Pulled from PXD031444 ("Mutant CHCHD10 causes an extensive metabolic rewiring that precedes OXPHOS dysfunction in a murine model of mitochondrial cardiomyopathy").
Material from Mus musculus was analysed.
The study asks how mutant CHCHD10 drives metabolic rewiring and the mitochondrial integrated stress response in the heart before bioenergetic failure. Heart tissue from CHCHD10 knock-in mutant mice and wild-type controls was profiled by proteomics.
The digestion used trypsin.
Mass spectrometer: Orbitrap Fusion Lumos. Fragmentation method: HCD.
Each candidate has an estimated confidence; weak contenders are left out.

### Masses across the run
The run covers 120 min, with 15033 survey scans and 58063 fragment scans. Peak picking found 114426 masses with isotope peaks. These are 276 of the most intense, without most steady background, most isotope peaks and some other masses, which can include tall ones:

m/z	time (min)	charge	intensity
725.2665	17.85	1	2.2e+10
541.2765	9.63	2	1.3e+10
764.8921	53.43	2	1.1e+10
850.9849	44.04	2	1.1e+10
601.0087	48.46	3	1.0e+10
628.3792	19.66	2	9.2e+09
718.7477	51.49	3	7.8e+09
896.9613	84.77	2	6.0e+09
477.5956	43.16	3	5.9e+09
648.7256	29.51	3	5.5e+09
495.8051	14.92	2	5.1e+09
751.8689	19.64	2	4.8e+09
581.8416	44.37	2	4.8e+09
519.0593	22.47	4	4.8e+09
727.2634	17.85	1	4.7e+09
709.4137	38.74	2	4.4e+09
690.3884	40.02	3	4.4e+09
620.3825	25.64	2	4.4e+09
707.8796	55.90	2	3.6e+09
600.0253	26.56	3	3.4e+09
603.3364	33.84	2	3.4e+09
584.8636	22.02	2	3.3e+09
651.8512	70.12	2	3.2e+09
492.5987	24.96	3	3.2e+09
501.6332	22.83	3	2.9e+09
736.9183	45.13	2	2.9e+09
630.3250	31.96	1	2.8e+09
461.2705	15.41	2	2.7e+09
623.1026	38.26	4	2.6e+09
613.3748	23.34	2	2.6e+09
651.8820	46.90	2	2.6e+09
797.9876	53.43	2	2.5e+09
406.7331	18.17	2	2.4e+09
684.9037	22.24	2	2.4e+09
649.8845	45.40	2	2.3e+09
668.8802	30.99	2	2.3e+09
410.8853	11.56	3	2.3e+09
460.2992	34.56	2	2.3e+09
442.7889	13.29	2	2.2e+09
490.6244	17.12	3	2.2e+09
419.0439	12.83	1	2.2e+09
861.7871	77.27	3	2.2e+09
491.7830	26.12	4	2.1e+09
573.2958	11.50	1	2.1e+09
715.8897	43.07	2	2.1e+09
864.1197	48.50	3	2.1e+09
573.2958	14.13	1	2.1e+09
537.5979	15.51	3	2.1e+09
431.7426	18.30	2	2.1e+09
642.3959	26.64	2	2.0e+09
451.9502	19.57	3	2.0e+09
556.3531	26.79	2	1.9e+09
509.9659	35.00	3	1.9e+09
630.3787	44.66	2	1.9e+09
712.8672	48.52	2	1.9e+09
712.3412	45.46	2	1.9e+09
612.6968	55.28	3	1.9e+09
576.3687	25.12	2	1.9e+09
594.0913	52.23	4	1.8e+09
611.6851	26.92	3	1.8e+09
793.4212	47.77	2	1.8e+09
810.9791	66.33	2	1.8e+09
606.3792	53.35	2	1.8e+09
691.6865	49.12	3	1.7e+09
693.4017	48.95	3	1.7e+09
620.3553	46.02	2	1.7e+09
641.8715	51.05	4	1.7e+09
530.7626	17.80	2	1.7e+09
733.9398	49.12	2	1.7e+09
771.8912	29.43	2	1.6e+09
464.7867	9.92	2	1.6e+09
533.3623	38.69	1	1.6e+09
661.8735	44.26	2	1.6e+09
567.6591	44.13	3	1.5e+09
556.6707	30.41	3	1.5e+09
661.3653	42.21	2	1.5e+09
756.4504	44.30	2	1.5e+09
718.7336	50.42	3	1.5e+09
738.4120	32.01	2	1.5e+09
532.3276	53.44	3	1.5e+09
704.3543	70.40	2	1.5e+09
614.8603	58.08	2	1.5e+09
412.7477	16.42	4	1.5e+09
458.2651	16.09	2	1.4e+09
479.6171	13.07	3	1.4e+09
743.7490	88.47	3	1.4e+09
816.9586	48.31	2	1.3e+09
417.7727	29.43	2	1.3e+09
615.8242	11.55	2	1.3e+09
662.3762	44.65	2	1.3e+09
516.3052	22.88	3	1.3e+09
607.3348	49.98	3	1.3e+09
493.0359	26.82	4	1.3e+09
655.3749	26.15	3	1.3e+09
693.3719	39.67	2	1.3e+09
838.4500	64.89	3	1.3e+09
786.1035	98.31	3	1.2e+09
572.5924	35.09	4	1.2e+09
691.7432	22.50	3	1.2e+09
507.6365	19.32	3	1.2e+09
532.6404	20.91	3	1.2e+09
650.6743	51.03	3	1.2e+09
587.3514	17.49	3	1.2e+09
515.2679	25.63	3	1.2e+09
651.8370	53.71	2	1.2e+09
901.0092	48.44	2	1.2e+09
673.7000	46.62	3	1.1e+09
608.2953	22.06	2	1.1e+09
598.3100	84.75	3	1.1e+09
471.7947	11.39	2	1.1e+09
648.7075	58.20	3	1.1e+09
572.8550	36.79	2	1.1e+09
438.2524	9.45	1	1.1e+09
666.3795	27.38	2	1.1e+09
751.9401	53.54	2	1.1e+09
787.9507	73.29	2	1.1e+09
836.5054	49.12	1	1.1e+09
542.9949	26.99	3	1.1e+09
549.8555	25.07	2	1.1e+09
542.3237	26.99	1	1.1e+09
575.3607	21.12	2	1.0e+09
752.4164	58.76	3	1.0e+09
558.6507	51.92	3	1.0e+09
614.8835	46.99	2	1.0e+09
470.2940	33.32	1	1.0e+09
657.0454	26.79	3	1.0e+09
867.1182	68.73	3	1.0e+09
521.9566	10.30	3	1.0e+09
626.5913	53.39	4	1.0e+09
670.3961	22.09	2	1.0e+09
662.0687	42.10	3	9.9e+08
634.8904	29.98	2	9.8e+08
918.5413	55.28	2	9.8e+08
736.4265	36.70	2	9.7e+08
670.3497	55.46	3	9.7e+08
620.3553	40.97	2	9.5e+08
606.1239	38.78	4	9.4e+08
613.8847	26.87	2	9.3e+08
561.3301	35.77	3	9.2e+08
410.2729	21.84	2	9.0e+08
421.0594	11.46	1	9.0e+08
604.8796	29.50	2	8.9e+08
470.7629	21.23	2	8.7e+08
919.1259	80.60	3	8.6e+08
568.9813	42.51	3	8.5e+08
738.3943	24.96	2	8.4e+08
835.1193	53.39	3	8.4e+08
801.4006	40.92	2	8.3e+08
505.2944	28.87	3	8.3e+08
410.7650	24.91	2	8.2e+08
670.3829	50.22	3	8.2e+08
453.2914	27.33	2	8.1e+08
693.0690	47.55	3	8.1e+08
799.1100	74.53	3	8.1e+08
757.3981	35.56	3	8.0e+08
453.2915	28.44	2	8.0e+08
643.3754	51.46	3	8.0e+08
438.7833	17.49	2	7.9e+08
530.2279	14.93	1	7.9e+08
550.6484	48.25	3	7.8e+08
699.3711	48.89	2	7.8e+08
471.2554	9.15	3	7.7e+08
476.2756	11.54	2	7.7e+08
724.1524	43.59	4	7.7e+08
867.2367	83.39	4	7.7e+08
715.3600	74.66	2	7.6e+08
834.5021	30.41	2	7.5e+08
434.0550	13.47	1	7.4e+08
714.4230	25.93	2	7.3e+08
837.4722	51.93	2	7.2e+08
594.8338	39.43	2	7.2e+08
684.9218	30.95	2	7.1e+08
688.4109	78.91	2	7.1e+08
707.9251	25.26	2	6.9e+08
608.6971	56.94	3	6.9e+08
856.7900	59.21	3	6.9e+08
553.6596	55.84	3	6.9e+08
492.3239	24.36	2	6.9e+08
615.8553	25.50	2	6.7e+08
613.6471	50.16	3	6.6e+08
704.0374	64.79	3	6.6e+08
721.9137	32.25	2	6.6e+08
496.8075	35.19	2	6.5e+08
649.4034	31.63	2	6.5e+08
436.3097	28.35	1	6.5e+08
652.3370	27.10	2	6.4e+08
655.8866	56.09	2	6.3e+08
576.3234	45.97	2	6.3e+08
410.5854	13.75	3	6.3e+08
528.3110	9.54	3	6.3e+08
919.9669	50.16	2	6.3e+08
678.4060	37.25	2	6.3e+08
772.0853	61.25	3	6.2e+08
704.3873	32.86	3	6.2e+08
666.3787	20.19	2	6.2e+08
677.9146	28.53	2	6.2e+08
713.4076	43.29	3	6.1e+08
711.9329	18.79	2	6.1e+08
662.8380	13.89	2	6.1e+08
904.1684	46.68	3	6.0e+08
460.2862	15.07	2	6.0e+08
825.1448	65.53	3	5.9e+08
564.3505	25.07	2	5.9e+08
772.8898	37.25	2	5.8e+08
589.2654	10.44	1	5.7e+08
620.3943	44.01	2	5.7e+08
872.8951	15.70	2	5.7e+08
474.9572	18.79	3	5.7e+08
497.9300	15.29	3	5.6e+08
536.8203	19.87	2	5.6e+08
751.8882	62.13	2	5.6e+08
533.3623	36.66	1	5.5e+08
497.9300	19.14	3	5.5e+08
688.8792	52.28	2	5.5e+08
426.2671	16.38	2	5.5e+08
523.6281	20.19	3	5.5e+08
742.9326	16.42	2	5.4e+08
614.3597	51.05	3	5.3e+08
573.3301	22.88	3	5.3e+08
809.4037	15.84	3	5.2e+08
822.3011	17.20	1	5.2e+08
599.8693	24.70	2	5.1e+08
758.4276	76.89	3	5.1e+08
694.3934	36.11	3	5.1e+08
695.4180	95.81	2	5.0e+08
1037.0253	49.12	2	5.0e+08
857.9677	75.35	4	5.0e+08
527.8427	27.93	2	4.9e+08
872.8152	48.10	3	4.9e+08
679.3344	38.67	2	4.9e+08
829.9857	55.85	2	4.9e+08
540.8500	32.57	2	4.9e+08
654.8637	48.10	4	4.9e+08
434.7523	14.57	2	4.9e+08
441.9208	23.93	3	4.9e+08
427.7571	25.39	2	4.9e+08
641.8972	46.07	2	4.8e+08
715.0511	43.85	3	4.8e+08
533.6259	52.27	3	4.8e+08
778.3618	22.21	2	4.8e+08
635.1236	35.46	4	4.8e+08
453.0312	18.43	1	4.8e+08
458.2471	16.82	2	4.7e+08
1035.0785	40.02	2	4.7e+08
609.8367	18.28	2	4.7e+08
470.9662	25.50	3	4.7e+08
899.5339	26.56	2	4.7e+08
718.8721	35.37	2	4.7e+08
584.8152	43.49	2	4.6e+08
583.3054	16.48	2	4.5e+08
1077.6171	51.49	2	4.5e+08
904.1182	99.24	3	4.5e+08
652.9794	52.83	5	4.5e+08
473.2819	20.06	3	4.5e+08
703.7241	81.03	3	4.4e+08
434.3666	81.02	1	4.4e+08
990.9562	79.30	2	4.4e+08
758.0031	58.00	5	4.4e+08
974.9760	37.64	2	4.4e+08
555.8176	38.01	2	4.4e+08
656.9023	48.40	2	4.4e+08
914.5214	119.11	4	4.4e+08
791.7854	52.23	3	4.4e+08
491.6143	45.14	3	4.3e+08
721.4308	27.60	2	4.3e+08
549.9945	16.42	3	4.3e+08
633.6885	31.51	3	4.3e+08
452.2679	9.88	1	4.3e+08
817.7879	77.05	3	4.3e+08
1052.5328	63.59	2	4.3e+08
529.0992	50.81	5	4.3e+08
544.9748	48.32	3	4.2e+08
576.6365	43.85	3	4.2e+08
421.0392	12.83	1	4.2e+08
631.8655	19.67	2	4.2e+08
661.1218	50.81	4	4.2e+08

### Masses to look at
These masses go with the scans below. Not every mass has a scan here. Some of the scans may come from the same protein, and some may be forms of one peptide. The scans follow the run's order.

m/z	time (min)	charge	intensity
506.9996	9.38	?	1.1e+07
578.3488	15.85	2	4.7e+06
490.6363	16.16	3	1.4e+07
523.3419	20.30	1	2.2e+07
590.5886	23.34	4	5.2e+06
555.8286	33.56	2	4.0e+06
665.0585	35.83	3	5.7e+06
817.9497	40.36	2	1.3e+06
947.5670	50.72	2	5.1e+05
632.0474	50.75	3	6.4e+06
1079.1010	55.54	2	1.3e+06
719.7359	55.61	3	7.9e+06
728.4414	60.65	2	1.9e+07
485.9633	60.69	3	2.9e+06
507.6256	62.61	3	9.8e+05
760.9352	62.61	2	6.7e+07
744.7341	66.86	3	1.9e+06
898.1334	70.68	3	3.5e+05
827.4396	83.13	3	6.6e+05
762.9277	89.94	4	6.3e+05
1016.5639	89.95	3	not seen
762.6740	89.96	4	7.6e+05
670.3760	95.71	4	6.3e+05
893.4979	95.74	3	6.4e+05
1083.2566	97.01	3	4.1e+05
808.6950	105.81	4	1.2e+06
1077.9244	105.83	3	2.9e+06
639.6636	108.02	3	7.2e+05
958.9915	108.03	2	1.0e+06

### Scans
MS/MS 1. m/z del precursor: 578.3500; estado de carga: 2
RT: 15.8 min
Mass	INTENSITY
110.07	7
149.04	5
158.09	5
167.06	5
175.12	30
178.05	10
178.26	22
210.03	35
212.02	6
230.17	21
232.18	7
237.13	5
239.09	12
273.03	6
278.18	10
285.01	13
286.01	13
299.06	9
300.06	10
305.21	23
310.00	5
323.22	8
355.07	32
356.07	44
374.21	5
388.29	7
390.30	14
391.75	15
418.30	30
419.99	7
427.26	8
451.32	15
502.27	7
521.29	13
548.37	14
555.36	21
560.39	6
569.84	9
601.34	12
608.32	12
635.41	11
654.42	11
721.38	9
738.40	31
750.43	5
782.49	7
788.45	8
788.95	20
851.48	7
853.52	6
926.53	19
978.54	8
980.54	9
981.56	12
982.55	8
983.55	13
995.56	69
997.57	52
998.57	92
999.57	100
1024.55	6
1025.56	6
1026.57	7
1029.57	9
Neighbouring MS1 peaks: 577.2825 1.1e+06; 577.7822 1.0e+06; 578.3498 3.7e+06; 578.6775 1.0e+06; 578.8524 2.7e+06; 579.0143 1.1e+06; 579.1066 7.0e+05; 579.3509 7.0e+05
Proposed sequence: [TMTpro]-IHVQAQR
Reliability: almost certain
Annotated peaks: {"y1 +R": 175.12, "y3 +AQ": 374.21, "y4 +Q": 502.27, "y5 +V": 601.34, "y6 +H": 738.40, "b1 +[TMTpro]-I": 418.30, "b2 +H": 555.36, "b3 +V": 654.42, "b4 +Q": 782.49, "b4++": 391.75, "b5 +A": 853.52, "b5++": 427.26, "y1-NH3": 158.09, "y6-NH3": 721.38, "a1": 390.30, "p-NH3++": 569.84, "imm(H)": 110.07, "whole tag": 305.21}

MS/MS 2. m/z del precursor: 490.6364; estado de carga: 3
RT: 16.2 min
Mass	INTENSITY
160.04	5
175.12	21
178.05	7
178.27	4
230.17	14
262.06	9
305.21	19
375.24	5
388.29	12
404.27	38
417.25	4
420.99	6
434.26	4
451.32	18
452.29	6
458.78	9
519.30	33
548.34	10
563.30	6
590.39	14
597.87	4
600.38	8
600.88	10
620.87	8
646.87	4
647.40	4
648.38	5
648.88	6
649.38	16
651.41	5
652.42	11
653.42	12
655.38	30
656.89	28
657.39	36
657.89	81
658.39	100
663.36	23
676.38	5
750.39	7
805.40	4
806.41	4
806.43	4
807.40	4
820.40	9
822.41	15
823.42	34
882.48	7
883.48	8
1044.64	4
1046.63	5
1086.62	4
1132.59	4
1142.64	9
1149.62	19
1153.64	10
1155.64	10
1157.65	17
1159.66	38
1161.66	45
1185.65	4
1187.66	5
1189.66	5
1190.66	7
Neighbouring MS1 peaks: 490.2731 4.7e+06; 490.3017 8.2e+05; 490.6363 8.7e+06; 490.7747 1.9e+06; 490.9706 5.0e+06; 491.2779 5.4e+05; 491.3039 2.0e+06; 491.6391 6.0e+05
Proposed sequence: DK[TMTpro]DSIRK[TMTpro]
Reliability: about even
Annotated peaks: {"y1 +K[TMTpro]": 451.32, "y4++ +SIR": 404.27, "y6+++ +K[TMTpro]D": 452.29, "b2 +DK[TMTpro]": 548.34, "b3 +D": 663.36, "b4 +S": 750.39, "y2-NH3": 590.39, "whole tag": 305.21}

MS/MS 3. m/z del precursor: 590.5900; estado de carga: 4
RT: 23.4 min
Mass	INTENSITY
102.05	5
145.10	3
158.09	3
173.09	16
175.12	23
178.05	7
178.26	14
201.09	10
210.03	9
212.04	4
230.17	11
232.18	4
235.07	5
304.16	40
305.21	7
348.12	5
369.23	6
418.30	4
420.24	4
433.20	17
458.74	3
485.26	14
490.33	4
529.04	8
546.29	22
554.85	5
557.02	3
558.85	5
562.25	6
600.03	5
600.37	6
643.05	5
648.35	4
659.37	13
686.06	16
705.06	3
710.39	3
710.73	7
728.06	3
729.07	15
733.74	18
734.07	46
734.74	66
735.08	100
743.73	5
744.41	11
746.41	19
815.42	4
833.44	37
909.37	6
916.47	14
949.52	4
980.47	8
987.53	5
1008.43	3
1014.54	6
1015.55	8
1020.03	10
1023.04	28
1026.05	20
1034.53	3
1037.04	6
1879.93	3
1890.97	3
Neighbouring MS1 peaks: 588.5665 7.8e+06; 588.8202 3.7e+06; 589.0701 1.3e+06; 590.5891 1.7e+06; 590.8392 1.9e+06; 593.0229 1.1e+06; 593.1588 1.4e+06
Proposed sequence: [TMTpro]-LK[TMTpro]EEQK[TMTpro]EEEER
Reliability: almost certain
Annotated peaks: {"y1 +R": 175.12, "y2 +E": 304.16, "y3 +E": 433.20, "y4 +E": 562.25, "b1 +[TMTpro]-L": 418.30, "b3++ +K[TMTpro]E": 490.33, "b4++ +E": 554.85, "b6+++ +QK[TMTpro]": 557.02, "b7+++ +E": 600.03, "b8+++ +E": 643.05, "b9+++ +E": 686.06, "b10+++ +E": 729.07, "y1-NH3": 158.09, "imm(E)": 102.05, "whole tag": 305.21, "b7+++ isotope": 600.37}

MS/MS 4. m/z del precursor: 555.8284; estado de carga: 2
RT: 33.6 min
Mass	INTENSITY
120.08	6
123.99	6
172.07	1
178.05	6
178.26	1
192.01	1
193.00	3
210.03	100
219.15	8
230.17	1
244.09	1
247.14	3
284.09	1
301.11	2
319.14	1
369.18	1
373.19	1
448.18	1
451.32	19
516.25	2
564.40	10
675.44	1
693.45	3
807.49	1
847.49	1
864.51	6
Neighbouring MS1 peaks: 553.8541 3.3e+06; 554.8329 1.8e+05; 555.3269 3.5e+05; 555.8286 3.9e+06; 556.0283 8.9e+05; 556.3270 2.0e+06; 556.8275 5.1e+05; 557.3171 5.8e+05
Proposed sequence: VFGNEIK[TMTpro]
Reliability: almost certain
Annotated peaks: {"y1 +K[TMTpro]": 451.32, "y2 +I": 564.40, "y3 +E": 693.45, "y4 +N": 807.49, "y5 +G": 864.51, "b2 +VF": 247.14, "y3-H2O": 675.44, "y5-NH3": 847.49, "a2": 219.15, "internal-GNE": 301.11, "internal-FGN": 319.14, "internal-FGNE": 448.18, "imm(F)": 120.08}

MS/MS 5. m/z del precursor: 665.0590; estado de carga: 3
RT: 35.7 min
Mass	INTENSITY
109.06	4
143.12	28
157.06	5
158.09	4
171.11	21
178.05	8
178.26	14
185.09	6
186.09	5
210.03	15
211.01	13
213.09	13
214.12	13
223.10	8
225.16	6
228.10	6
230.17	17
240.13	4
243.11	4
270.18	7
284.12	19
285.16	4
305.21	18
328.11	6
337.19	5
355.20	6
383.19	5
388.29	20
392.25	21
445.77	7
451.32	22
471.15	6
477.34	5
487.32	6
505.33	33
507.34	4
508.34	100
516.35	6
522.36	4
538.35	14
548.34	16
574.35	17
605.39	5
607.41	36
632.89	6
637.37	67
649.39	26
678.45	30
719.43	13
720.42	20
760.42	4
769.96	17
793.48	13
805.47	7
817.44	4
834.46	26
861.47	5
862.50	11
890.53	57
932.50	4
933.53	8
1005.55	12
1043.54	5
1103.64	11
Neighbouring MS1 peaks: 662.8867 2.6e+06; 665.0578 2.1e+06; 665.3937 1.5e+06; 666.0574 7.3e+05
Proposed sequence: GIVNATK[TMTpro]DPDAVGK[TMTpro]
Reliability: almost certain
Annotated peaks: {"y1 +K[TMTpro]": 451.32, "y2 +G": 508.34, "y3 +V": 607.41, "y4 +A": 678.45, "y5 +D": 793.48, "y6 +P": 890.53, "y6++": 445.77, "y7 +D": 1005.55, "y8++ +K[TMTpro]": 719.43, "y9++ +T": 769.96, "y10++ +A": 805.47, "y11++ +N": 862.50, "b2 +GI": 171.11, "b3 +V": 270.18, "b8": 1103.64, "a2": 143.12, "internal-NA-CO": 158.09, "internal-DP-CO": 185.09, "internal-NA": 186.09, "internal-DP": 213.09, "internal-VN": 214.12, "internal-PDA": 284.12, "internal-VNA": 285.16, "internal-DPD": 328.11, "internal-PDAV": 383.19, "internal-K[TMTpro]D": 548.34, "internal-ATK[TMTpro]": 605.39, "internal-TK[TMTpro]D": 649.39, "internal-ATK[TMTpro]D": 720.42, "internal-K[TMTpro]DPD": 760.42, "whole tag": 305.21}

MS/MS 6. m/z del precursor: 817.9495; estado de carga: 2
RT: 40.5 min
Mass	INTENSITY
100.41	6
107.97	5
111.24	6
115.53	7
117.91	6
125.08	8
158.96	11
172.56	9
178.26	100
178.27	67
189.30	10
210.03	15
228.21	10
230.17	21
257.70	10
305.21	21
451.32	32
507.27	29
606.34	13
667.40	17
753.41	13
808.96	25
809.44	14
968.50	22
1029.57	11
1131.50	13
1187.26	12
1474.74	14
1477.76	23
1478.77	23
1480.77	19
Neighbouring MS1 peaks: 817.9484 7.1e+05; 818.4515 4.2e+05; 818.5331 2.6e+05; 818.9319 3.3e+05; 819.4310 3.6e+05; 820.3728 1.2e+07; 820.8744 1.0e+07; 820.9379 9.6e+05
Proposed sequence: [TMTpro]-SDVFTNSEK[TMTpro]
Reliability: almost certain
Annotated peaks: {"y1 +K[TMTpro]": 451.32, "y3 +SE": 667.40, "y6 +FTN": 1029.57, "b2 +[TMTpro]-SD": 507.27, "b3 +V": 606.34, "b4 +F": 753.41, "b6 +TN": 968.50, "p-H2O++": 808.96, "p-NH3++": 809.44, "whole tag": 305.21}

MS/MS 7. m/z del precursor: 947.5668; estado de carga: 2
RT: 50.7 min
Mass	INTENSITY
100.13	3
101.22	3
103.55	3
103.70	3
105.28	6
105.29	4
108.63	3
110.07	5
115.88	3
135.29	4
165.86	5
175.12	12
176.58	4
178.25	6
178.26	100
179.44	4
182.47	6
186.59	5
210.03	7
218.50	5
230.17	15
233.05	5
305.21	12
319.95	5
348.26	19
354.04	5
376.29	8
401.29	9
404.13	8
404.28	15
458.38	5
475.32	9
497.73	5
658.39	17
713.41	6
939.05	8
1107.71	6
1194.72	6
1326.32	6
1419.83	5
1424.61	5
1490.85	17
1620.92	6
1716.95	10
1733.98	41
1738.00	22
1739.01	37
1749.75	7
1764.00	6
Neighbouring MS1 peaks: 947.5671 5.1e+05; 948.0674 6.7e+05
Proposed sequence: [TMTpro]-VAAEK[TMTpro]EQELLR
Reliability: almost certain
Annotated peaks: {"y1 +R": 175.12, "y3 +LL": 401.29, "y5 +QE": 658.39, "y9": 1419.83, "y10 +A": 1490.85, "b1 +[TMTpro]-V": 404.28, "b2 +A": 475.32, "b5 +AEK[TMTpro]": 1107.71, "a1": 376.29, "p-NH3++": 939.05, "whole tag": 305.21}

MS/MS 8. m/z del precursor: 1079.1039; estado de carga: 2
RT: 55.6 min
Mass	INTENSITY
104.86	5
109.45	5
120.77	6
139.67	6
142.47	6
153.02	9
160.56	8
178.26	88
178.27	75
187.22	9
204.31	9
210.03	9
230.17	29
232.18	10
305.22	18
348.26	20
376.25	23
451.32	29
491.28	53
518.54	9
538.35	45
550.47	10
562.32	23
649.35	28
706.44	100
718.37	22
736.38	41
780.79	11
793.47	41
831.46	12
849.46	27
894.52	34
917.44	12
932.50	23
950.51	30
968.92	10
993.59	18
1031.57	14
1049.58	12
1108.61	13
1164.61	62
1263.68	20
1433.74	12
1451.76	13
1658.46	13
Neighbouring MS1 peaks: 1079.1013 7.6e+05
Proposed sequence: [TMTpro]-ADASSLTVDVTSPASK[TMTpro]
Reliability: almost certain
Annotated peaks: {"y1 +K[TMTpro]": 451.32, "y2 +S": 538.35, "y4 +PA": 706.44, "y5 +S": 793.47, "y6 +T": 894.52, "y7 +V": 993.59, "y8 +D": 1108.61, "b1 +[TMTpro]-A": 376.25, "b2 +D": 491.28, "b3 +A": 562.32, "b4 +S": 649.35, "b5 +S": 736.38, "b6 +L": 849.46, "b7 +T": 950.51, "b8 +V": 1049.58, "b9 +D": 1164.61, "b10 +V": 1263.68, "b12 +TS": 1451.76, "b5-H2O": 718.37, "b6-H2O": 831.46, "b7-H2O": 932.50, "b8-H2O": 1031.57, "b12-H2O": 1433.74, "a1": 348.26, "whole tag": 305.22}

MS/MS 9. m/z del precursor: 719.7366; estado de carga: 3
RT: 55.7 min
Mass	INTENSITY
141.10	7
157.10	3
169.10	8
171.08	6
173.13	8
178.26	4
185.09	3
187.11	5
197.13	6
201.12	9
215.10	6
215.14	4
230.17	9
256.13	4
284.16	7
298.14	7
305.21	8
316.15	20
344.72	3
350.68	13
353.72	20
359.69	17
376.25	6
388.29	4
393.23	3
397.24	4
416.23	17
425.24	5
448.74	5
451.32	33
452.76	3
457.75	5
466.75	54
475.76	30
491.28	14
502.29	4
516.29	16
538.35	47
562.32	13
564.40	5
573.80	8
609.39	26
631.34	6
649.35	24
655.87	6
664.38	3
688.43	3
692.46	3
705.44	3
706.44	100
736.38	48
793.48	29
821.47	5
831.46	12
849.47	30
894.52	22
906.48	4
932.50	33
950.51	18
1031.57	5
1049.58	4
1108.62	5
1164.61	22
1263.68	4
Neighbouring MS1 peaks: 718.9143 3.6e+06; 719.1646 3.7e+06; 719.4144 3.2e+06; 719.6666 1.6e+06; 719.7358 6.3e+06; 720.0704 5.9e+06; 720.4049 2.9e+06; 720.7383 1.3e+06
Same neutral mass as scan 8, at another charge and at about the same time. Recurring here: that scan's b9, b10, y1, y2, y4, y5, y6 and y8.
Proposed sequence: [TMTpro]-ADASSLTVDVTSPASK[TMTpro]
Reliability: almost certain
Annotated peaks: {"y1 +K[TMTpro]": 451.32, "y2 +S": 538.35, "y3 +A": 609.39, "y4 +P": 706.44, "y4++": 353.72, "y5 +S": 793.48, "y5++": 397.24, "y6 +T": 894.52, "y8 +DV": 1108.62, "b1 +[TMTpro]-A": 376.25, "b2 +D": 491.28, "b3 +A": 562.32, "b4 +S": 649.35, "b5 +S": 736.38, "b6 +L": 849.47, "b7 +T": 950.51, "b8 +V": 1049.58, "b9 +D": 1164.61, "b10 +V": 1263.68, "y4-H2O": 688.43, "y4-H2O++": 344.72, "b4-H2O": 631.34, "b6-H2O": 831.46, "b7-H2O": 932.50, "b8-H2O": 1031.57, "a6": 821.47, "internal-PA-CO": 141.10, "internal-SP-CO": 157.10, "internal-PA": 169.10, "internal-SL-CO": 173.13, "internal-SP": 185.09, "internal-VD-CO": 187.11, "internal-LT-H2O": 197.13, "internal-SL": 201.12, "internal-VD": 215.10, "internal-LT": 215.14, "internal-SPA": 256.13, "internal-TVD-H2O": 298.14, "internal-TVD": 316.15, "whole tag": 305.21}

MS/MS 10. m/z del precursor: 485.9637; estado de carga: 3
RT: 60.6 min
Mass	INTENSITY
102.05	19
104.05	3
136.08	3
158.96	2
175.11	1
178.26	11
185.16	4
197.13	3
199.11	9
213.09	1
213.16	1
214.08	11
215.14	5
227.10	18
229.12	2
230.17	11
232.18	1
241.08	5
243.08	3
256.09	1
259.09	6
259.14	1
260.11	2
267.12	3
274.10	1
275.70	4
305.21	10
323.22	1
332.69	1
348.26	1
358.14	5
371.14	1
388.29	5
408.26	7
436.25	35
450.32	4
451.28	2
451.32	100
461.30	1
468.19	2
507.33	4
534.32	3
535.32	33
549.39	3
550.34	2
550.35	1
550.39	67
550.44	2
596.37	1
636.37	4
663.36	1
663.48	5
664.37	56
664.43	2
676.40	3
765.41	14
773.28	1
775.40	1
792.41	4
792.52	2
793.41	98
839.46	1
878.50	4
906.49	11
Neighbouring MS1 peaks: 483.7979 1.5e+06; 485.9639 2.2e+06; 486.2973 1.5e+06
Proposed sequence: [TMTpro]-MVEEIVK[TMTpro]
Reliability: almost certain
Annotated peaks: {"y1 +K[TMTpro]": 451.32, "y2 +V": 550.39, "y2++": 275.70, "y3 +I": 663.48, "y4 +E": 792.52, "b1 +[TMTpro]-M": 436.25, "b2 +V": 535.32, "b3 +E": 664.37, "b4 +E": 793.41, "b5 +I": 906.49, "b4-H2O": 775.40, "a1": 408.26, "a2": 507.33, "a3": 636.37, "a4": 765.41, "a5": 878.50, "internal-IV-CO": 185.16, "internal-IV": 213.16, "internal-VE": 229.12, "internal-EE-H2O": 241.08, "internal-EE": 259.09, "imm(E)": 102.05, "imm(M)": 104.05, "whole tag": 305.21}

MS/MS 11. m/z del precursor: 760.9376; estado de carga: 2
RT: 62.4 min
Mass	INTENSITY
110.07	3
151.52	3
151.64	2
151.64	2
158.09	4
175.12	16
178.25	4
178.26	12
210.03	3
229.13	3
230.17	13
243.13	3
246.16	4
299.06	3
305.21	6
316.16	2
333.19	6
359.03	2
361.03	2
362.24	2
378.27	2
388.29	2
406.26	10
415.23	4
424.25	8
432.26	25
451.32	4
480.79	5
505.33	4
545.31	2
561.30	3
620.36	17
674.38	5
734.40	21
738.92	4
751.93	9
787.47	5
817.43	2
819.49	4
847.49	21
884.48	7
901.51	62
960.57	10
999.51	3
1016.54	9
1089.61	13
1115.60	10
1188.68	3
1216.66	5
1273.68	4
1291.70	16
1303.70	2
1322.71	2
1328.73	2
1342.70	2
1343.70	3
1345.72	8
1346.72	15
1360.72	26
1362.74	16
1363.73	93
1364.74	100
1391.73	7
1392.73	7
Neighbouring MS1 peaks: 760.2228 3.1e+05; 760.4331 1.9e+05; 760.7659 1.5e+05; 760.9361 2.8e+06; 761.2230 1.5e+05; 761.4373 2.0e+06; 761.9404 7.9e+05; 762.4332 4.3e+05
Proposed sequence: [TMTpro]-TVDNLLEVSAR
Reliability: almost certain
Annotated peaks: {"y1 +R": 175.12, "y2 +A": 246.16, "y3 +S": 333.19, "y4 +V": 432.26, "y5 +E": 561.30, "y6 +L": 674.38, "y7 +L": 787.47, "y8 +N": 901.51, "y9 +D": 1016.54, "y10 +V": 1115.60, "b1 +[TMTpro]-T": 406.26, "b2 +V": 505.33, "b3 +D": 620.36, "b4 +N": 734.40, "b5 +L": 847.49, "b6 +L": 960.57, "b7 +E": 1089.61, "b8 +V": 1188.68, "y1-NH3": 158.09, "y2-NH3": 229.13, "y3-NH3": 316.16, "y4-NH3": 415.23, "y8-NH3": 884.48, "y9-NH3": 999.51, "b10-H2O": 1328.73, "a1": 378.27, "a5": 819.49, "p-H2O++": 751.93, "internal-LE": 243.13, "whole tag": 305.21}

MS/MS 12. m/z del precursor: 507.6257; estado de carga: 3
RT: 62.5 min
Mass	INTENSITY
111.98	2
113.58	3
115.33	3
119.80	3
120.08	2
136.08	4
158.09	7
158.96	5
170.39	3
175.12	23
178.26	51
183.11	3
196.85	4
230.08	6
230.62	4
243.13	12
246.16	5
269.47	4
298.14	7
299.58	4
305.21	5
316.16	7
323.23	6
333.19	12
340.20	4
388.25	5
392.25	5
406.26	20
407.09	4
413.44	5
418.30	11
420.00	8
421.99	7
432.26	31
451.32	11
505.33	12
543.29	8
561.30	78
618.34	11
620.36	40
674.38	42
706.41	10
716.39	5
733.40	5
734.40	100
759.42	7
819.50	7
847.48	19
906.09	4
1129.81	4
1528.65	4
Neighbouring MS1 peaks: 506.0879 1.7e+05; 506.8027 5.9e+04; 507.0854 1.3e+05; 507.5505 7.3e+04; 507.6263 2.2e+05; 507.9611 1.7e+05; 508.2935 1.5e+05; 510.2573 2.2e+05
The same neutral mass as scan 11, at another charge and at about the same time. Shared peaks include scan 11's b4, b5, y1, y2, y3, y4, y5 and y6.
Proposed sequence: [TMTpro]-TVDNLLEVSAR
Reliability: almost certain
Annotated peaks: {"y1 +R": 175.12, "y2 +A": 246.16, "y3 +S": 333.19, "y4 +V": 432.26, "y5 +E": 561.30, "y6 +L": 674.38, "b1 +[TMTpro]-T": 406.26, "b2 +V": 505.33, "b3 +D": 620.36, "b4 +N": 734.40, "b5 +L": 847.48, "y1-NH3": 158.09, "y3-NH3": 316.16, "y5-H2O": 543.29, "b4-H2O": 716.39, "a4": 706.41, "internal-DN": 230.08, "internal-LE": 243.13, "whole tag": 305.21}

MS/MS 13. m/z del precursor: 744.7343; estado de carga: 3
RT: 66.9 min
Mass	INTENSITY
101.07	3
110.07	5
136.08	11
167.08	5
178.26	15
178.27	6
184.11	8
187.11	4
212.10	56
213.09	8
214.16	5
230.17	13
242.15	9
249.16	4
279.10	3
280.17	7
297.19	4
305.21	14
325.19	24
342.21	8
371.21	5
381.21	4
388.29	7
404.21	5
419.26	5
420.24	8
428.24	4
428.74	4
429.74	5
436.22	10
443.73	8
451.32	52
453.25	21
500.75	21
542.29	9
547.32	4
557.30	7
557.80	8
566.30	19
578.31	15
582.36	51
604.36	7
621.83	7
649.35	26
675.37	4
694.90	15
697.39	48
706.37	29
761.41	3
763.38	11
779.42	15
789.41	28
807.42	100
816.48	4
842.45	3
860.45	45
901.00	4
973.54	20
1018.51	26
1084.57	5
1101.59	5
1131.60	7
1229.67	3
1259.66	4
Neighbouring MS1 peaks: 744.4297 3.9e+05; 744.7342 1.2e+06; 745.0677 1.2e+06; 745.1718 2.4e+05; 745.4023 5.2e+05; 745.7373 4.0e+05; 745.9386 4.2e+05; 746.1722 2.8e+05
Proposed sequence: [TMTpro]-DGTAGTPNLQLYDMK[TMTpro]
Reliability: almost certain
Annotated peaks: {"y1 +K[TMTpro]": 451.32, "y2 +M": 582.36, "y3 +D": 697.39, "y4 +Y": 860.45, "y5 +L": 973.54, "y6 +Q": 1101.59, "b1 +[TMTpro]-D": 420.24, "b3 +GT": 578.31, "b4 +A": 649.35, "b5 +G": 706.37, "b6 +T": 807.42, "b8 +PN": 1018.51, "b9 +L": 1131.60, "b10 +Q": 1259.66, "y4-H2O": 842.45, "y6-NH3": 1084.57, "y6-H2O++": 542.29, "b6-H2O": 789.41, "a6": 779.42, "internal-PN-CO": 184.11, "internal-PN": 212.10, "internal-LQ-CO": 214.16, "internal-LQ": 242.15, "internal-YD": 279.10, "internal-PNL": 325.19, "internal-PNLQ": 453.25, "imm(Q)": 101.07, "imm(Y)": 136.08, "whole tag": 305.21}

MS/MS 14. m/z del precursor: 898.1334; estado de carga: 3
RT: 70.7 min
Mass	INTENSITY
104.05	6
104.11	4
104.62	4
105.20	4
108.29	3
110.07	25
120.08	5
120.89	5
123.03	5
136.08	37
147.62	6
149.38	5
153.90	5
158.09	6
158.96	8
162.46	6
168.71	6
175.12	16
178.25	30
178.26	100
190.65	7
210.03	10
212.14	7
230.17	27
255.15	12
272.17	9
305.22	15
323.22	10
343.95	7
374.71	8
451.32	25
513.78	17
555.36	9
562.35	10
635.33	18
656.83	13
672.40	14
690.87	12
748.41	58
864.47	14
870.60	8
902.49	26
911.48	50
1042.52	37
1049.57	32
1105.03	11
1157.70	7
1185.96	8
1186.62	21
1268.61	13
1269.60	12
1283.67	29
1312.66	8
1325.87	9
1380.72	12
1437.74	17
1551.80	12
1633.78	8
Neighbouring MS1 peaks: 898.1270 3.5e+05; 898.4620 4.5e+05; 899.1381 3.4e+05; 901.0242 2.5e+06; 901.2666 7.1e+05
Proposed sequence: [TMTpro]-GSEGLYMVNGPPHFTESTVLPR
Reliability: almost certain
Annotated peaks: {"y1 +R": 175.12, "y2 +P": 272.17, "y6": 672.40, "y8 +TE": 902.49, "y9 +F": 1049.57, "y10 +H": 1186.62, "y11 +P": 1283.67, "y12 +P": 1380.72, "y12++": 690.87, "y13 +G": 1437.74, "y14 +N": 1551.80, "b4": 635.33, "b5 +L": 748.41, "b6 +Y": 911.48, "b7 +M": 1042.52, "b10 +VNG": 1312.66, "b18++": 1105.03, "y1-NH3": 158.09, "y2-NH3": 255.15, "imm(M)": 104.05, "imm(H)": 110.07, "imm(F)": 120.08, "imm(Y)": 136.08, "whole tag": 305.22}

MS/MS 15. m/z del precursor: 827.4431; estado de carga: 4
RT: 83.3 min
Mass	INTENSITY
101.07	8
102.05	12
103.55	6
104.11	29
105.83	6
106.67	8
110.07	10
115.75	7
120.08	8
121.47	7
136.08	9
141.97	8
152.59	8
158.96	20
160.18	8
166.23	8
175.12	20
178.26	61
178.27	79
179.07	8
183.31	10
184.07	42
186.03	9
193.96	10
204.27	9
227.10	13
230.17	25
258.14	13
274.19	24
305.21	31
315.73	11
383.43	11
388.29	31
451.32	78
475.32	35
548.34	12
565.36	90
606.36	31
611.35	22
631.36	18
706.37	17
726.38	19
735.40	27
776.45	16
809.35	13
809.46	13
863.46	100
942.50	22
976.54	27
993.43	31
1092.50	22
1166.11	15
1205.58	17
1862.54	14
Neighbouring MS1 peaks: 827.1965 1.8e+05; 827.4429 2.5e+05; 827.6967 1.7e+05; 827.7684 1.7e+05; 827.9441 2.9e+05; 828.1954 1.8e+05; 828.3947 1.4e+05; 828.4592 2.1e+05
Proposed sequence: [TMTpro]-AVMEQIPEINK[TMTpro]ESLDQFDC[Carbamidomethyl]K[TMTpro]
Reliability: highly likely
Annotated peaks: {"y1 +K[TMTpro]": 451.32, "y2 +C[Carbamidomethyl]": 611.35, "y3 +D": 726.38, "y14++": 1166.11, "b2 +[TMTpro]-AV": 475.32, "b3 +M": 606.36, "b4 +E": 735.40, "b5 +Q": 863.46, "b6 +I": 976.54, "imm(Q)": 101.07, "imm(E)": 102.05, "imm(F)": 120.08, "whole tag": 305.21}

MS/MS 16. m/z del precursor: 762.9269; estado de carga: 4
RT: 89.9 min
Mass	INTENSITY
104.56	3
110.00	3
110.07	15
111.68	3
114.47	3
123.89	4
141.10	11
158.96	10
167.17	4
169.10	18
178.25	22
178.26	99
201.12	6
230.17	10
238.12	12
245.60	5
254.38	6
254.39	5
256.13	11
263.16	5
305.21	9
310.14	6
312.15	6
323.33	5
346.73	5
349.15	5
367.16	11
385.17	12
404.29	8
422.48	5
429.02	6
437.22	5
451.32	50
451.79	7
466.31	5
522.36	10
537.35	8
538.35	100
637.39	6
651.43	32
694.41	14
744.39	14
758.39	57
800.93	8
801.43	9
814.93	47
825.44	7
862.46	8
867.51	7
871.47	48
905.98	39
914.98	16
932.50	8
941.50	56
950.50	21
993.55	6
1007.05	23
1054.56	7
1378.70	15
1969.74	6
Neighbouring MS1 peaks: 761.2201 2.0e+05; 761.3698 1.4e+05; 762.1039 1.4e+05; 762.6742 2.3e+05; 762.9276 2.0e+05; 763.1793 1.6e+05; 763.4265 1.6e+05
Proposed sequence: [TMTpro]-VSLGDSSLEADHIISAIPASELSK[TMTpro] via the M+1 peak
Reliability: almost certain
Annotated peaks: {"y1 +K[TMTpro]": 451.32, "y2 +S": 538.35, "y3 +L": 651.43, "y5 +SE": 867.51, "b1 +[TMTpro]-V": 404.29, "b7": 950.50, "b11": 1378.70, "b12++ +H": 758.39, "b13++ +I": 814.93, "b14++ +I": 871.47, "b15++ +S": 914.98, "b17++ +AI": 1007.05, "b7-H2O": 932.50, "b14-H2O++": 862.46, "b15-H2O++": 905.98, "b16-H2O++": 941.50, "internal-PA-CO": 141.10, "internal-PA": 169.10, "internal-SL": 201.12, "internal-PAS-H2O": 238.12, "internal-PAS": 256.13, "internal-PASE": 385.17, "internal-ADHI": 437.22, "imm(H)": 110.07, "whole tag": 305.21}

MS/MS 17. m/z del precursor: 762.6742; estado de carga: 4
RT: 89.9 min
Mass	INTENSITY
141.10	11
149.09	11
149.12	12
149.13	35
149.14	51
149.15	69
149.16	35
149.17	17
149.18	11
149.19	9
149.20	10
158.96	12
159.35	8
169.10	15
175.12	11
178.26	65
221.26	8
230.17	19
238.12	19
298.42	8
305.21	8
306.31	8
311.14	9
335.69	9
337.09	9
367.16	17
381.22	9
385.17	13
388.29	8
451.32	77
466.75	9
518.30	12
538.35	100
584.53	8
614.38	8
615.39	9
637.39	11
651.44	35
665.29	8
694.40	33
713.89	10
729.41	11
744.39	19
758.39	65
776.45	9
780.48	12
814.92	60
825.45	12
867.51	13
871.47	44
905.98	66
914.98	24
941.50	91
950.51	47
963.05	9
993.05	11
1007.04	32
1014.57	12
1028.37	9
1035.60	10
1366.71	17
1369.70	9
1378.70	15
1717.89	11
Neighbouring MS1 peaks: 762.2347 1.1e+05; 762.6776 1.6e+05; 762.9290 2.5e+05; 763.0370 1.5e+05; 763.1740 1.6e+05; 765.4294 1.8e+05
Proposed sequence: [TMTpro]-VSLGDSSLEADHIISAIPASELSK[TMTpro]
Reliability: almost certain
Annotated peaks: {"y1 +K[TMTpro]": 451.32, "y2 +S": 538.35, "y3 +L": 651.44, "y4 +E": 780.48, "y5 +S": 867.51, "y7 +PA": 1035.60, "y7++": 518.30, "y16++": 993.05, "b5": 776.45, "b7 +SS": 950.51, "b11": 1378.70, "b12++ +H": 758.39, "b13++ +I": 814.92, "b14++ +I": 871.47, "b15++ +S": 914.98, "b17++ +AI": 1007.04, "b15-H2O++": 905.98, "b16-H2O++": 941.50, "internal-PA-CO": 141.10, "internal-PA": 169.10, "internal-PASE": 385.17, "whole tag": 305.21}

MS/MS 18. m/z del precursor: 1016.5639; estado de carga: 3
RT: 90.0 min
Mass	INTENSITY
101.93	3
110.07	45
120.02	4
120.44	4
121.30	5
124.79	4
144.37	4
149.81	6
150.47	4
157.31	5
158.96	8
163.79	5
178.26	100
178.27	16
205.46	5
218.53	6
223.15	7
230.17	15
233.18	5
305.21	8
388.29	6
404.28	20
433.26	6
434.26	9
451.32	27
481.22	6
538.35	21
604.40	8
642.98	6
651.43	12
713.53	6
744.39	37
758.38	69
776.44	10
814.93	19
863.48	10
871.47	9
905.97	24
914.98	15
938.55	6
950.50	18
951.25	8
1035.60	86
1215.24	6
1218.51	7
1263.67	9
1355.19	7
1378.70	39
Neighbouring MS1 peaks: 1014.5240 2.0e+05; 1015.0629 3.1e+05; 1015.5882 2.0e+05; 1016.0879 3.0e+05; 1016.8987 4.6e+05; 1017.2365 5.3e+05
The same neutral mass as scan 17, in a different charge state and at about the same time. Recurring here: that scan's b12++, b13++, b14++, b15++, y1, y2, y3 and y7.
Proposed sequence: [TMTpro]-VSLGDSSLEADHIISAIPASELSK[TMTpro]
Reliability: almost certain
Annotated peaks: {"y1 +K[TMTpro]": 451.32, "y2 +S": 538.35, "y3 +L": 651.43, "y5++ +SE": 434.26, "y6 +A": 938.55, "y7 +P": 1035.60, "b1 +[TMTpro]-V": 404.28, "b3 +SL": 604.40, "b5 +GD": 776.44, "b6 +S": 863.48, "b7 +S": 950.50, "b10 +LEA": 1263.67, "b11 +D": 1378.70, "b12++ +H": 758.38, "b13++ +I": 814.93, "b14++ +I": 871.47, "b15++ +S": 914.98, "b15-H2O++": 905.97, "imm(H)": 110.07, "whole tag": 305.21}

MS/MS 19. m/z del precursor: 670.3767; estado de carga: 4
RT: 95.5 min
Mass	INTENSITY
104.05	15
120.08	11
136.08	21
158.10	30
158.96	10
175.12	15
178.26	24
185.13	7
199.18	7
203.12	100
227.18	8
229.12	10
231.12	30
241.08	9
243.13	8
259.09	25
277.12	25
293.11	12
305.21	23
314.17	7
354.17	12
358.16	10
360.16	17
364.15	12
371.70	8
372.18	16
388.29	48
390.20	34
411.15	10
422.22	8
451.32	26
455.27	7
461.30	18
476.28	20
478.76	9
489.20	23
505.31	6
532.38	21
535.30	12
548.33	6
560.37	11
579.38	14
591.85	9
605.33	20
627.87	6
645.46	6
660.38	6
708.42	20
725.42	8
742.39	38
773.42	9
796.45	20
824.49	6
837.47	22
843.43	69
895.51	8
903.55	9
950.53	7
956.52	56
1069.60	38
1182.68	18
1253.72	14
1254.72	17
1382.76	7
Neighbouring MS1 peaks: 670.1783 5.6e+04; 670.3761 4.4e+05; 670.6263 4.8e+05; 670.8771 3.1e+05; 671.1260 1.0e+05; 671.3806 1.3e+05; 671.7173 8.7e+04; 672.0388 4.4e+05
Proposed sequence: MVEEIVK[TMTpro]YEALLLTHETSIR
Reliability: almost certain
Annotated peaks: {"y1 +R": 175.12, "y4 +TSI": 476.28, "y5 +E": 605.33, "y6 +H": 742.39, "y6++": 371.70, "y7 +T": 843.43, "y7++": 422.22, "y8 +L": 956.52, "y8++": 478.76, "y9 +L": 1069.60, "y9++": 535.30, "y10 +L": 1182.68, "y10++": 591.85, "y11 +A": 1253.72, "y12 +E": 1382.76, "y13++ +Y": 773.42, "b2 +MV": 231.12, "b3 +E": 360.16, "b4 +E": 489.20, "a2": 203.12, "internal-AL": 185.13, "internal-LL-CO": 199.18, "internal-LL": 227.18, "internal-VE": 229.12, "internal-EE-H2O": 241.08, "internal-EI": 243.13, "internal-EE": 259.09, "internal-YE": 293.11, "internal-EAL": 314.17, "internal-EEI-H2O": 354.17, "internal-VEE": 358.16, "internal-YEA": 364.15, "internal-EEI": 372.18, "internal-VK[TMTpro]": 532.38, "internal-IVK[TMTpro]": 645.46, "internal-K[TMTpro]YE": 725.42, "internal-K[TMTpro]YEA": 796.45, "internal-VK[TMTpro]YE": 824.49, "imm(M)": 104.05, "imm(Y)": 136.08, "whole tag": 305.21, "y11 isotope": 1254.72}

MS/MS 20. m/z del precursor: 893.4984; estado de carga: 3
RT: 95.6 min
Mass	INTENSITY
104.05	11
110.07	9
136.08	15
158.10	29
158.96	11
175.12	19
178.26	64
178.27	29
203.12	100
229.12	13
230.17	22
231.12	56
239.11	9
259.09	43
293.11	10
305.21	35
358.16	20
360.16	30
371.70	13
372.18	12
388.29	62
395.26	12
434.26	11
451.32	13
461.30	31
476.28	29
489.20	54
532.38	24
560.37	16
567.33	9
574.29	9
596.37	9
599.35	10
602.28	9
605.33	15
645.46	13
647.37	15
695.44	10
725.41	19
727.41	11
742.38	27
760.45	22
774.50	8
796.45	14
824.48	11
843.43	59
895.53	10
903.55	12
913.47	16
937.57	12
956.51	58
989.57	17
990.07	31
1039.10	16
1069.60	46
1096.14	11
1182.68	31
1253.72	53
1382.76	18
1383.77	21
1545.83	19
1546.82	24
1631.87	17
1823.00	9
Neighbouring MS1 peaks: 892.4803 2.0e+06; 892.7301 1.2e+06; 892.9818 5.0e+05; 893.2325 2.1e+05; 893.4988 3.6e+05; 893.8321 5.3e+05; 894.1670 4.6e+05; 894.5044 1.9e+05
Same neutral mass as scan 19, in a different charge state and at about the same time. The peaks in common include that scan's y6, y6++, y7, y8, y9, y10, y11 and y12.
Proposed sequence: MVEEIVK[TMTpro]YEALLLTHETSIR
Reliability: almost certain
Annotated peaks: {"y1 +R": 175.12, "y4 +TSI": 476.28, "y5 +E": 605.33, "y6 +H": 742.38, "y6++": 371.70, "y7 +T": 843.43, "y8 +L": 956.51, "y9 +L": 1069.60, "y10 +L": 1182.68, "y11 +A": 1253.72, "y12 +E": 1382.76, "y13 +Y": 1545.83, "y14++ +K[TMTpro]": 989.57, "y15++ +V": 1039.10, "b2 +MV": 231.12, "b3 +E": 360.16, "b4 +E": 489.20, "b5 +I": 602.28, "b7++ +VK[TMTpro]": 567.33, "a2": 203.12, "a5": 574.29, "internal-VE": 229.12, "internal-TH": 239.11, "internal-EE": 259.09, "internal-YE": 293.11, "internal-VEE": 358.16, "internal-EEI": 372.18, "internal-VK[TMTpro]": 532.38, "internal-K[TMTpro]Y": 596.37, "internal-IVK[TMTpro]": 645.46, "internal-VK[TMTpro]Y": 695.44, "internal-K[TMTpro]YE": 725.41, "internal-EIVK[TMTpro]": 774.50, "internal-K[TMTpro]YEA": 796.45, "internal-VK[TMTpro]YE": 824.48, "imm(M)": 104.05, "imm(H)": 110.07, "imm(Y)": 136.08, "whole tag": 305.21, "y14++ isotope": 990.07, "y12 isotope": 1383.77, "y13 isotope": 1546.82}

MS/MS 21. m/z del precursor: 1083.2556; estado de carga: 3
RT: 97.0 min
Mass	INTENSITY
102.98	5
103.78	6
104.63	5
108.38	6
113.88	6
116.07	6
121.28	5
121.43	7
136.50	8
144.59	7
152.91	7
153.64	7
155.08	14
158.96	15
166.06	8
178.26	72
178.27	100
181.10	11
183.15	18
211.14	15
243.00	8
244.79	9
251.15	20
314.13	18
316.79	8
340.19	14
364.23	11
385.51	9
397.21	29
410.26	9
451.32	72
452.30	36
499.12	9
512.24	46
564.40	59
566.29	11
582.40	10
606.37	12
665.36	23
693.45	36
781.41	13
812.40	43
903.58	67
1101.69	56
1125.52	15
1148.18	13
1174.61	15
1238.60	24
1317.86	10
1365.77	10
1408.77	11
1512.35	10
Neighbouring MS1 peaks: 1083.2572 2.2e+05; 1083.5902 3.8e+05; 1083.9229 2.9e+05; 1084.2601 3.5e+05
Proposed sequence: IHISDVM[Oxidation]PTDLPGLEDLGVQPTPLELK[TMTpro]
Reliability: highly likely
Annotated peaks: {"y1 +K[TMTpro]": 451.32, "y2 +L": 564.40, "y3 +E": 693.45, "y5 +PL": 903.58, "y5++": 452.30, "y7 +PT": 1101.69, "b2 +IH": 251.15, "b3 +I": 364.23, "b5 +SD": 566.29, "b6 +V": 665.36, "b7 +M[Oxidation]": 812.40, "b10 +PTD": 1125.52, "b11 +L": 1238.60, "y8-H2O++": 606.37, "b11-CH4SO": 1174.61, "internal-PG": 155.08, "internal-LP-CO": 183.15, "internal-LP": 211.14, "internal-PTD": 314.13, "internal-PLE": 340.19, "internal-PGLE": 397.21, "internal-PGLED": 512.24}

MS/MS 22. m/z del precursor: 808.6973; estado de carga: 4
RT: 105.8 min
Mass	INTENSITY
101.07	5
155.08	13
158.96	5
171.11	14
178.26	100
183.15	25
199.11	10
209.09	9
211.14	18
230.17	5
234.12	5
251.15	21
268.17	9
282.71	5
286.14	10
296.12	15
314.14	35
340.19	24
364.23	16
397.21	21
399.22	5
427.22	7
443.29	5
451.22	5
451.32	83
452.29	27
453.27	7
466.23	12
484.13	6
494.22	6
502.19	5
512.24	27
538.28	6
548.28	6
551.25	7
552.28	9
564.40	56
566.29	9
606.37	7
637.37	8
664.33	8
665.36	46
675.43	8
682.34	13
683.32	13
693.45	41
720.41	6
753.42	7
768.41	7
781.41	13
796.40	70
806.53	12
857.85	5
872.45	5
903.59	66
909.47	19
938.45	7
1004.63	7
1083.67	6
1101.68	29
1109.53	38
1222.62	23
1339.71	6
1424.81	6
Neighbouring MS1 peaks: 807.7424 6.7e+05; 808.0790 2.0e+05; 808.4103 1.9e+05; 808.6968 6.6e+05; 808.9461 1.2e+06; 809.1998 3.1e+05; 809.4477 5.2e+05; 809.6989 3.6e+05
Compared with scan 21, the neutral mass is about 15.98 Da lighter. Shared peaks include that scan's b5, b6, y1, y2, y3, y5, y5++ and y7. Shifted by that mass: scan 21's b7 to 796.40, b10 to 1109.53, b11 to 1222.62.
Proposed sequence: IHISDVMPTDLPGLEDLGVQPTPLELK[TMTpro]
Reliability: almost certain
Annotated peaks: {"y1 +K[TMTpro]": 451.32, "y2 +L": 564.40, "y2++": 282.71, "y3 +E": 693.45, "y4 +L": 806.53, "y5 +P": 903.59, "y5++": 452.29, "y6 +T": 1004.63, "y7 +P": 1101.68, "b2 +IH": 251.15, "b3 +I": 364.23, "b5 +SD": 566.29, "b6 +V": 665.36, "b7 +M": 796.40, "b10 +PTD": 1109.53, "b11 +L": 1222.62, "y3-H2O": 675.43, "y5-H2O++": 443.29, "y7-H2O": 1083.67, "y8-H2O++": 606.37, "b5-H2O": 548.28, "a6": 637.37, "a7": 768.41, "internal-PG": 155.08, "internal-GL": 171.11, "internal-LP-CO": 183.15, "internal-PT": 199.11, "internal-LP": 211.14, "internal-LPG": 268.17, "internal-DLG": 286.14, "internal-PTD-H2O": 296.12, "internal-PTD": 314.14, "internal-PLE": 340.19, "internal-PGLE": 397.21, "internal-PTDL": 427.22, "internal-PLEL": 453.27, "internal-PGLED": 512.24, "imm(Q)": 101.07}

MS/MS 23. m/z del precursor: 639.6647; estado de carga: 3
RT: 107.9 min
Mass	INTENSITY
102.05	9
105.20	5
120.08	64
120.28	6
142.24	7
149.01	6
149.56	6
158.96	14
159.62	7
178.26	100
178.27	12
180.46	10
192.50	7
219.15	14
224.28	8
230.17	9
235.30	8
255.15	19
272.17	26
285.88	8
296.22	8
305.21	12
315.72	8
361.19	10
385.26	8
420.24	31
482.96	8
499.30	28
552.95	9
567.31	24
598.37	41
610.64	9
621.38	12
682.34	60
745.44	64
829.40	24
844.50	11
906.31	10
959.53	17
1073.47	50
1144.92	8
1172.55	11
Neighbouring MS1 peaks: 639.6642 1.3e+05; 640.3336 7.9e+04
Proposed sequence: [TMTpro]-N[Deamidated]FDFEDVFVNIPR
Reliability: almost certain
Annotated peaks: {"y2 +PR": 272.17, "y3 +I": 385.26, "y4 +N": 499.30, "y5 +V": 598.37, "y6 +F": 745.44, "y7 +V": 844.50, "y8 +D": 959.53, "b1 +[TMTpro]-N[Deamidated]": 420.24, "b2 +F": 567.31, "b3 +D": 682.34, "b4 +F": 829.40, "b6 +ED": 1073.47, "b7 +V": 1172.55, "y2-NH3": 255.15, "internal-FVN": 361.19, "imm(E)": 102.05, "imm(F)": 120.08, "whole tag": 305.21}

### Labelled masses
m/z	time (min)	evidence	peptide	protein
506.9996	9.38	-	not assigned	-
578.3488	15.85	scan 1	[TMTpro]-IHVQAQR	Slirp
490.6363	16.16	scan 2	DK[TMTpro]DSIRK[TMTpro] (only a guess)	Ndufa9, if the peptide is right
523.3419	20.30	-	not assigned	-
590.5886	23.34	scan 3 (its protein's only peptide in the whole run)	[TMTpro]-LK[TMTpro]EEQK[TMTpro]EEEER	Ddrgk1 (rests on one peptide)
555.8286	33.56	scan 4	VFGNEIK[TMTpro]	Ncl
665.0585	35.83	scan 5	GIVNATK[TMTpro]DPDAVGK[TMTpro]	Ndufa9
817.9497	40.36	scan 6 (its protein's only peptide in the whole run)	[TMTpro]-SDVFTNSEK[TMTpro]	Exoc5 (rests on one peptide)
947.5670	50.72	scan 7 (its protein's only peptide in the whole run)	[TMTpro]-VAAEK[TMTpro]EQELLR	Gbp6 (rests on one peptide)
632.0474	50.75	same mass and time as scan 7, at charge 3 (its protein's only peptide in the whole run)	[TMTpro]-VAAEK[TMTpro]EQELLR	Gbp6 (rests on one peptide)
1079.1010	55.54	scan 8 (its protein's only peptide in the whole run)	[TMTpro]-ADASSLTVDVTSPASK[TMTpro]	Gorasp2 (rests on one peptide)
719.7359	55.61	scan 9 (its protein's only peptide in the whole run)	[TMTpro]-ADASSLTVDVTSPASK[TMTpro]	Gorasp2 (rests on one peptide)
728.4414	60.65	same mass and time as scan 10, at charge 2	[TMTpro]-MVEEIVK[TMTpro]	Fgg
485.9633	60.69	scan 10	[TMTpro]-MVEEIVK[TMTpro]	Fgg
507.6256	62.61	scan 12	[TMTpro]-TVDNLLEVSAR	Hspb2
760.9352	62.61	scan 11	[TMTpro]-TVDNLLEVSAR	Hspb2
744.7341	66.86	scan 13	[TMTpro]-DGTAGTPNLQLYDMK[TMTpro]	Eif2a
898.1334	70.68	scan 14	[TMTpro]-GSEGLYMVNGPPHFTESTVLPR	Eif2a
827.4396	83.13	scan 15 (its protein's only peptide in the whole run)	[TMTpro]-AVMEQIPEINK[TMTpro]ESLDQFDC[Carbamidomethyl]K[TMTpro]	Xpo5 (rests on one peptide)
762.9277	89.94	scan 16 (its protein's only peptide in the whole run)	[TMTpro]-VSLGDSSLEADHIISAIPASELSK[TMTpro] via the M+1 peak	Ppox (rests on one peptide)
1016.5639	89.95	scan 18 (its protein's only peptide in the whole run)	[TMTpro]-VSLGDSSLEADHIISAIPASELSK[TMTpro]	Ppox (rests on one peptide)
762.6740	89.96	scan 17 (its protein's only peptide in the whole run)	[TMTpro]-VSLGDSSLEADHIISAIPASELSK[TMTpro]	Ppox (rests on one peptide)
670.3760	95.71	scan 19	MVEEIVK[TMTpro]YEALLLTHETSIR	Fgg
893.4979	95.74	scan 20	MVEEIVK[TMTpro]YEALLLTHETSIR	Fgg
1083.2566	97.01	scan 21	IHISDVM[Oxidation]PTDLPGLEDLGVQPTPLELK[TMTpro]	Ndufa9
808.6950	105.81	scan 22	IHISDVMPTDLPGLEDLGVQPTPLELK[TMTpro]	Ndufa9
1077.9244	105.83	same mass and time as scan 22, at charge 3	IHISDVMPTDLPGLEDLGVQPTPLELK[TMTpro]	Ndufa9
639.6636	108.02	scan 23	[TMTpro]-N[Deamidated]FDFEDVFVNIPR	Ndufa9
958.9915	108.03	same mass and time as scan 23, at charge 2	[TMTpro]-N[Deamidated]FDFEDVFVNIPR	Ndufa9

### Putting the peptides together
- Scans 5, 21, 22 and 23: 3 peptides of NADH dehydrogenase [ubiquinone] 1 alpha subcomplex subunit 9, mitochondrial (Ndufa9, Q9DC69). These scans cover residues 138-150, 248-261 and 322-348 of its 377 residues. Scan 2 may belong here too.
- Scans 10, 19 and 20: 2 peptides of Fibrinogen gamma chain (Fgg, Q8VCM7). These scans cover residues 114-133 of its 436 residues.
- Scans 13 and 14: 2 peptides of Eukaryotic translation initiation factor 2A (Eif2a, Q8BJW6). These scans cover residues 12-33 and 101-115 of its 581 residues.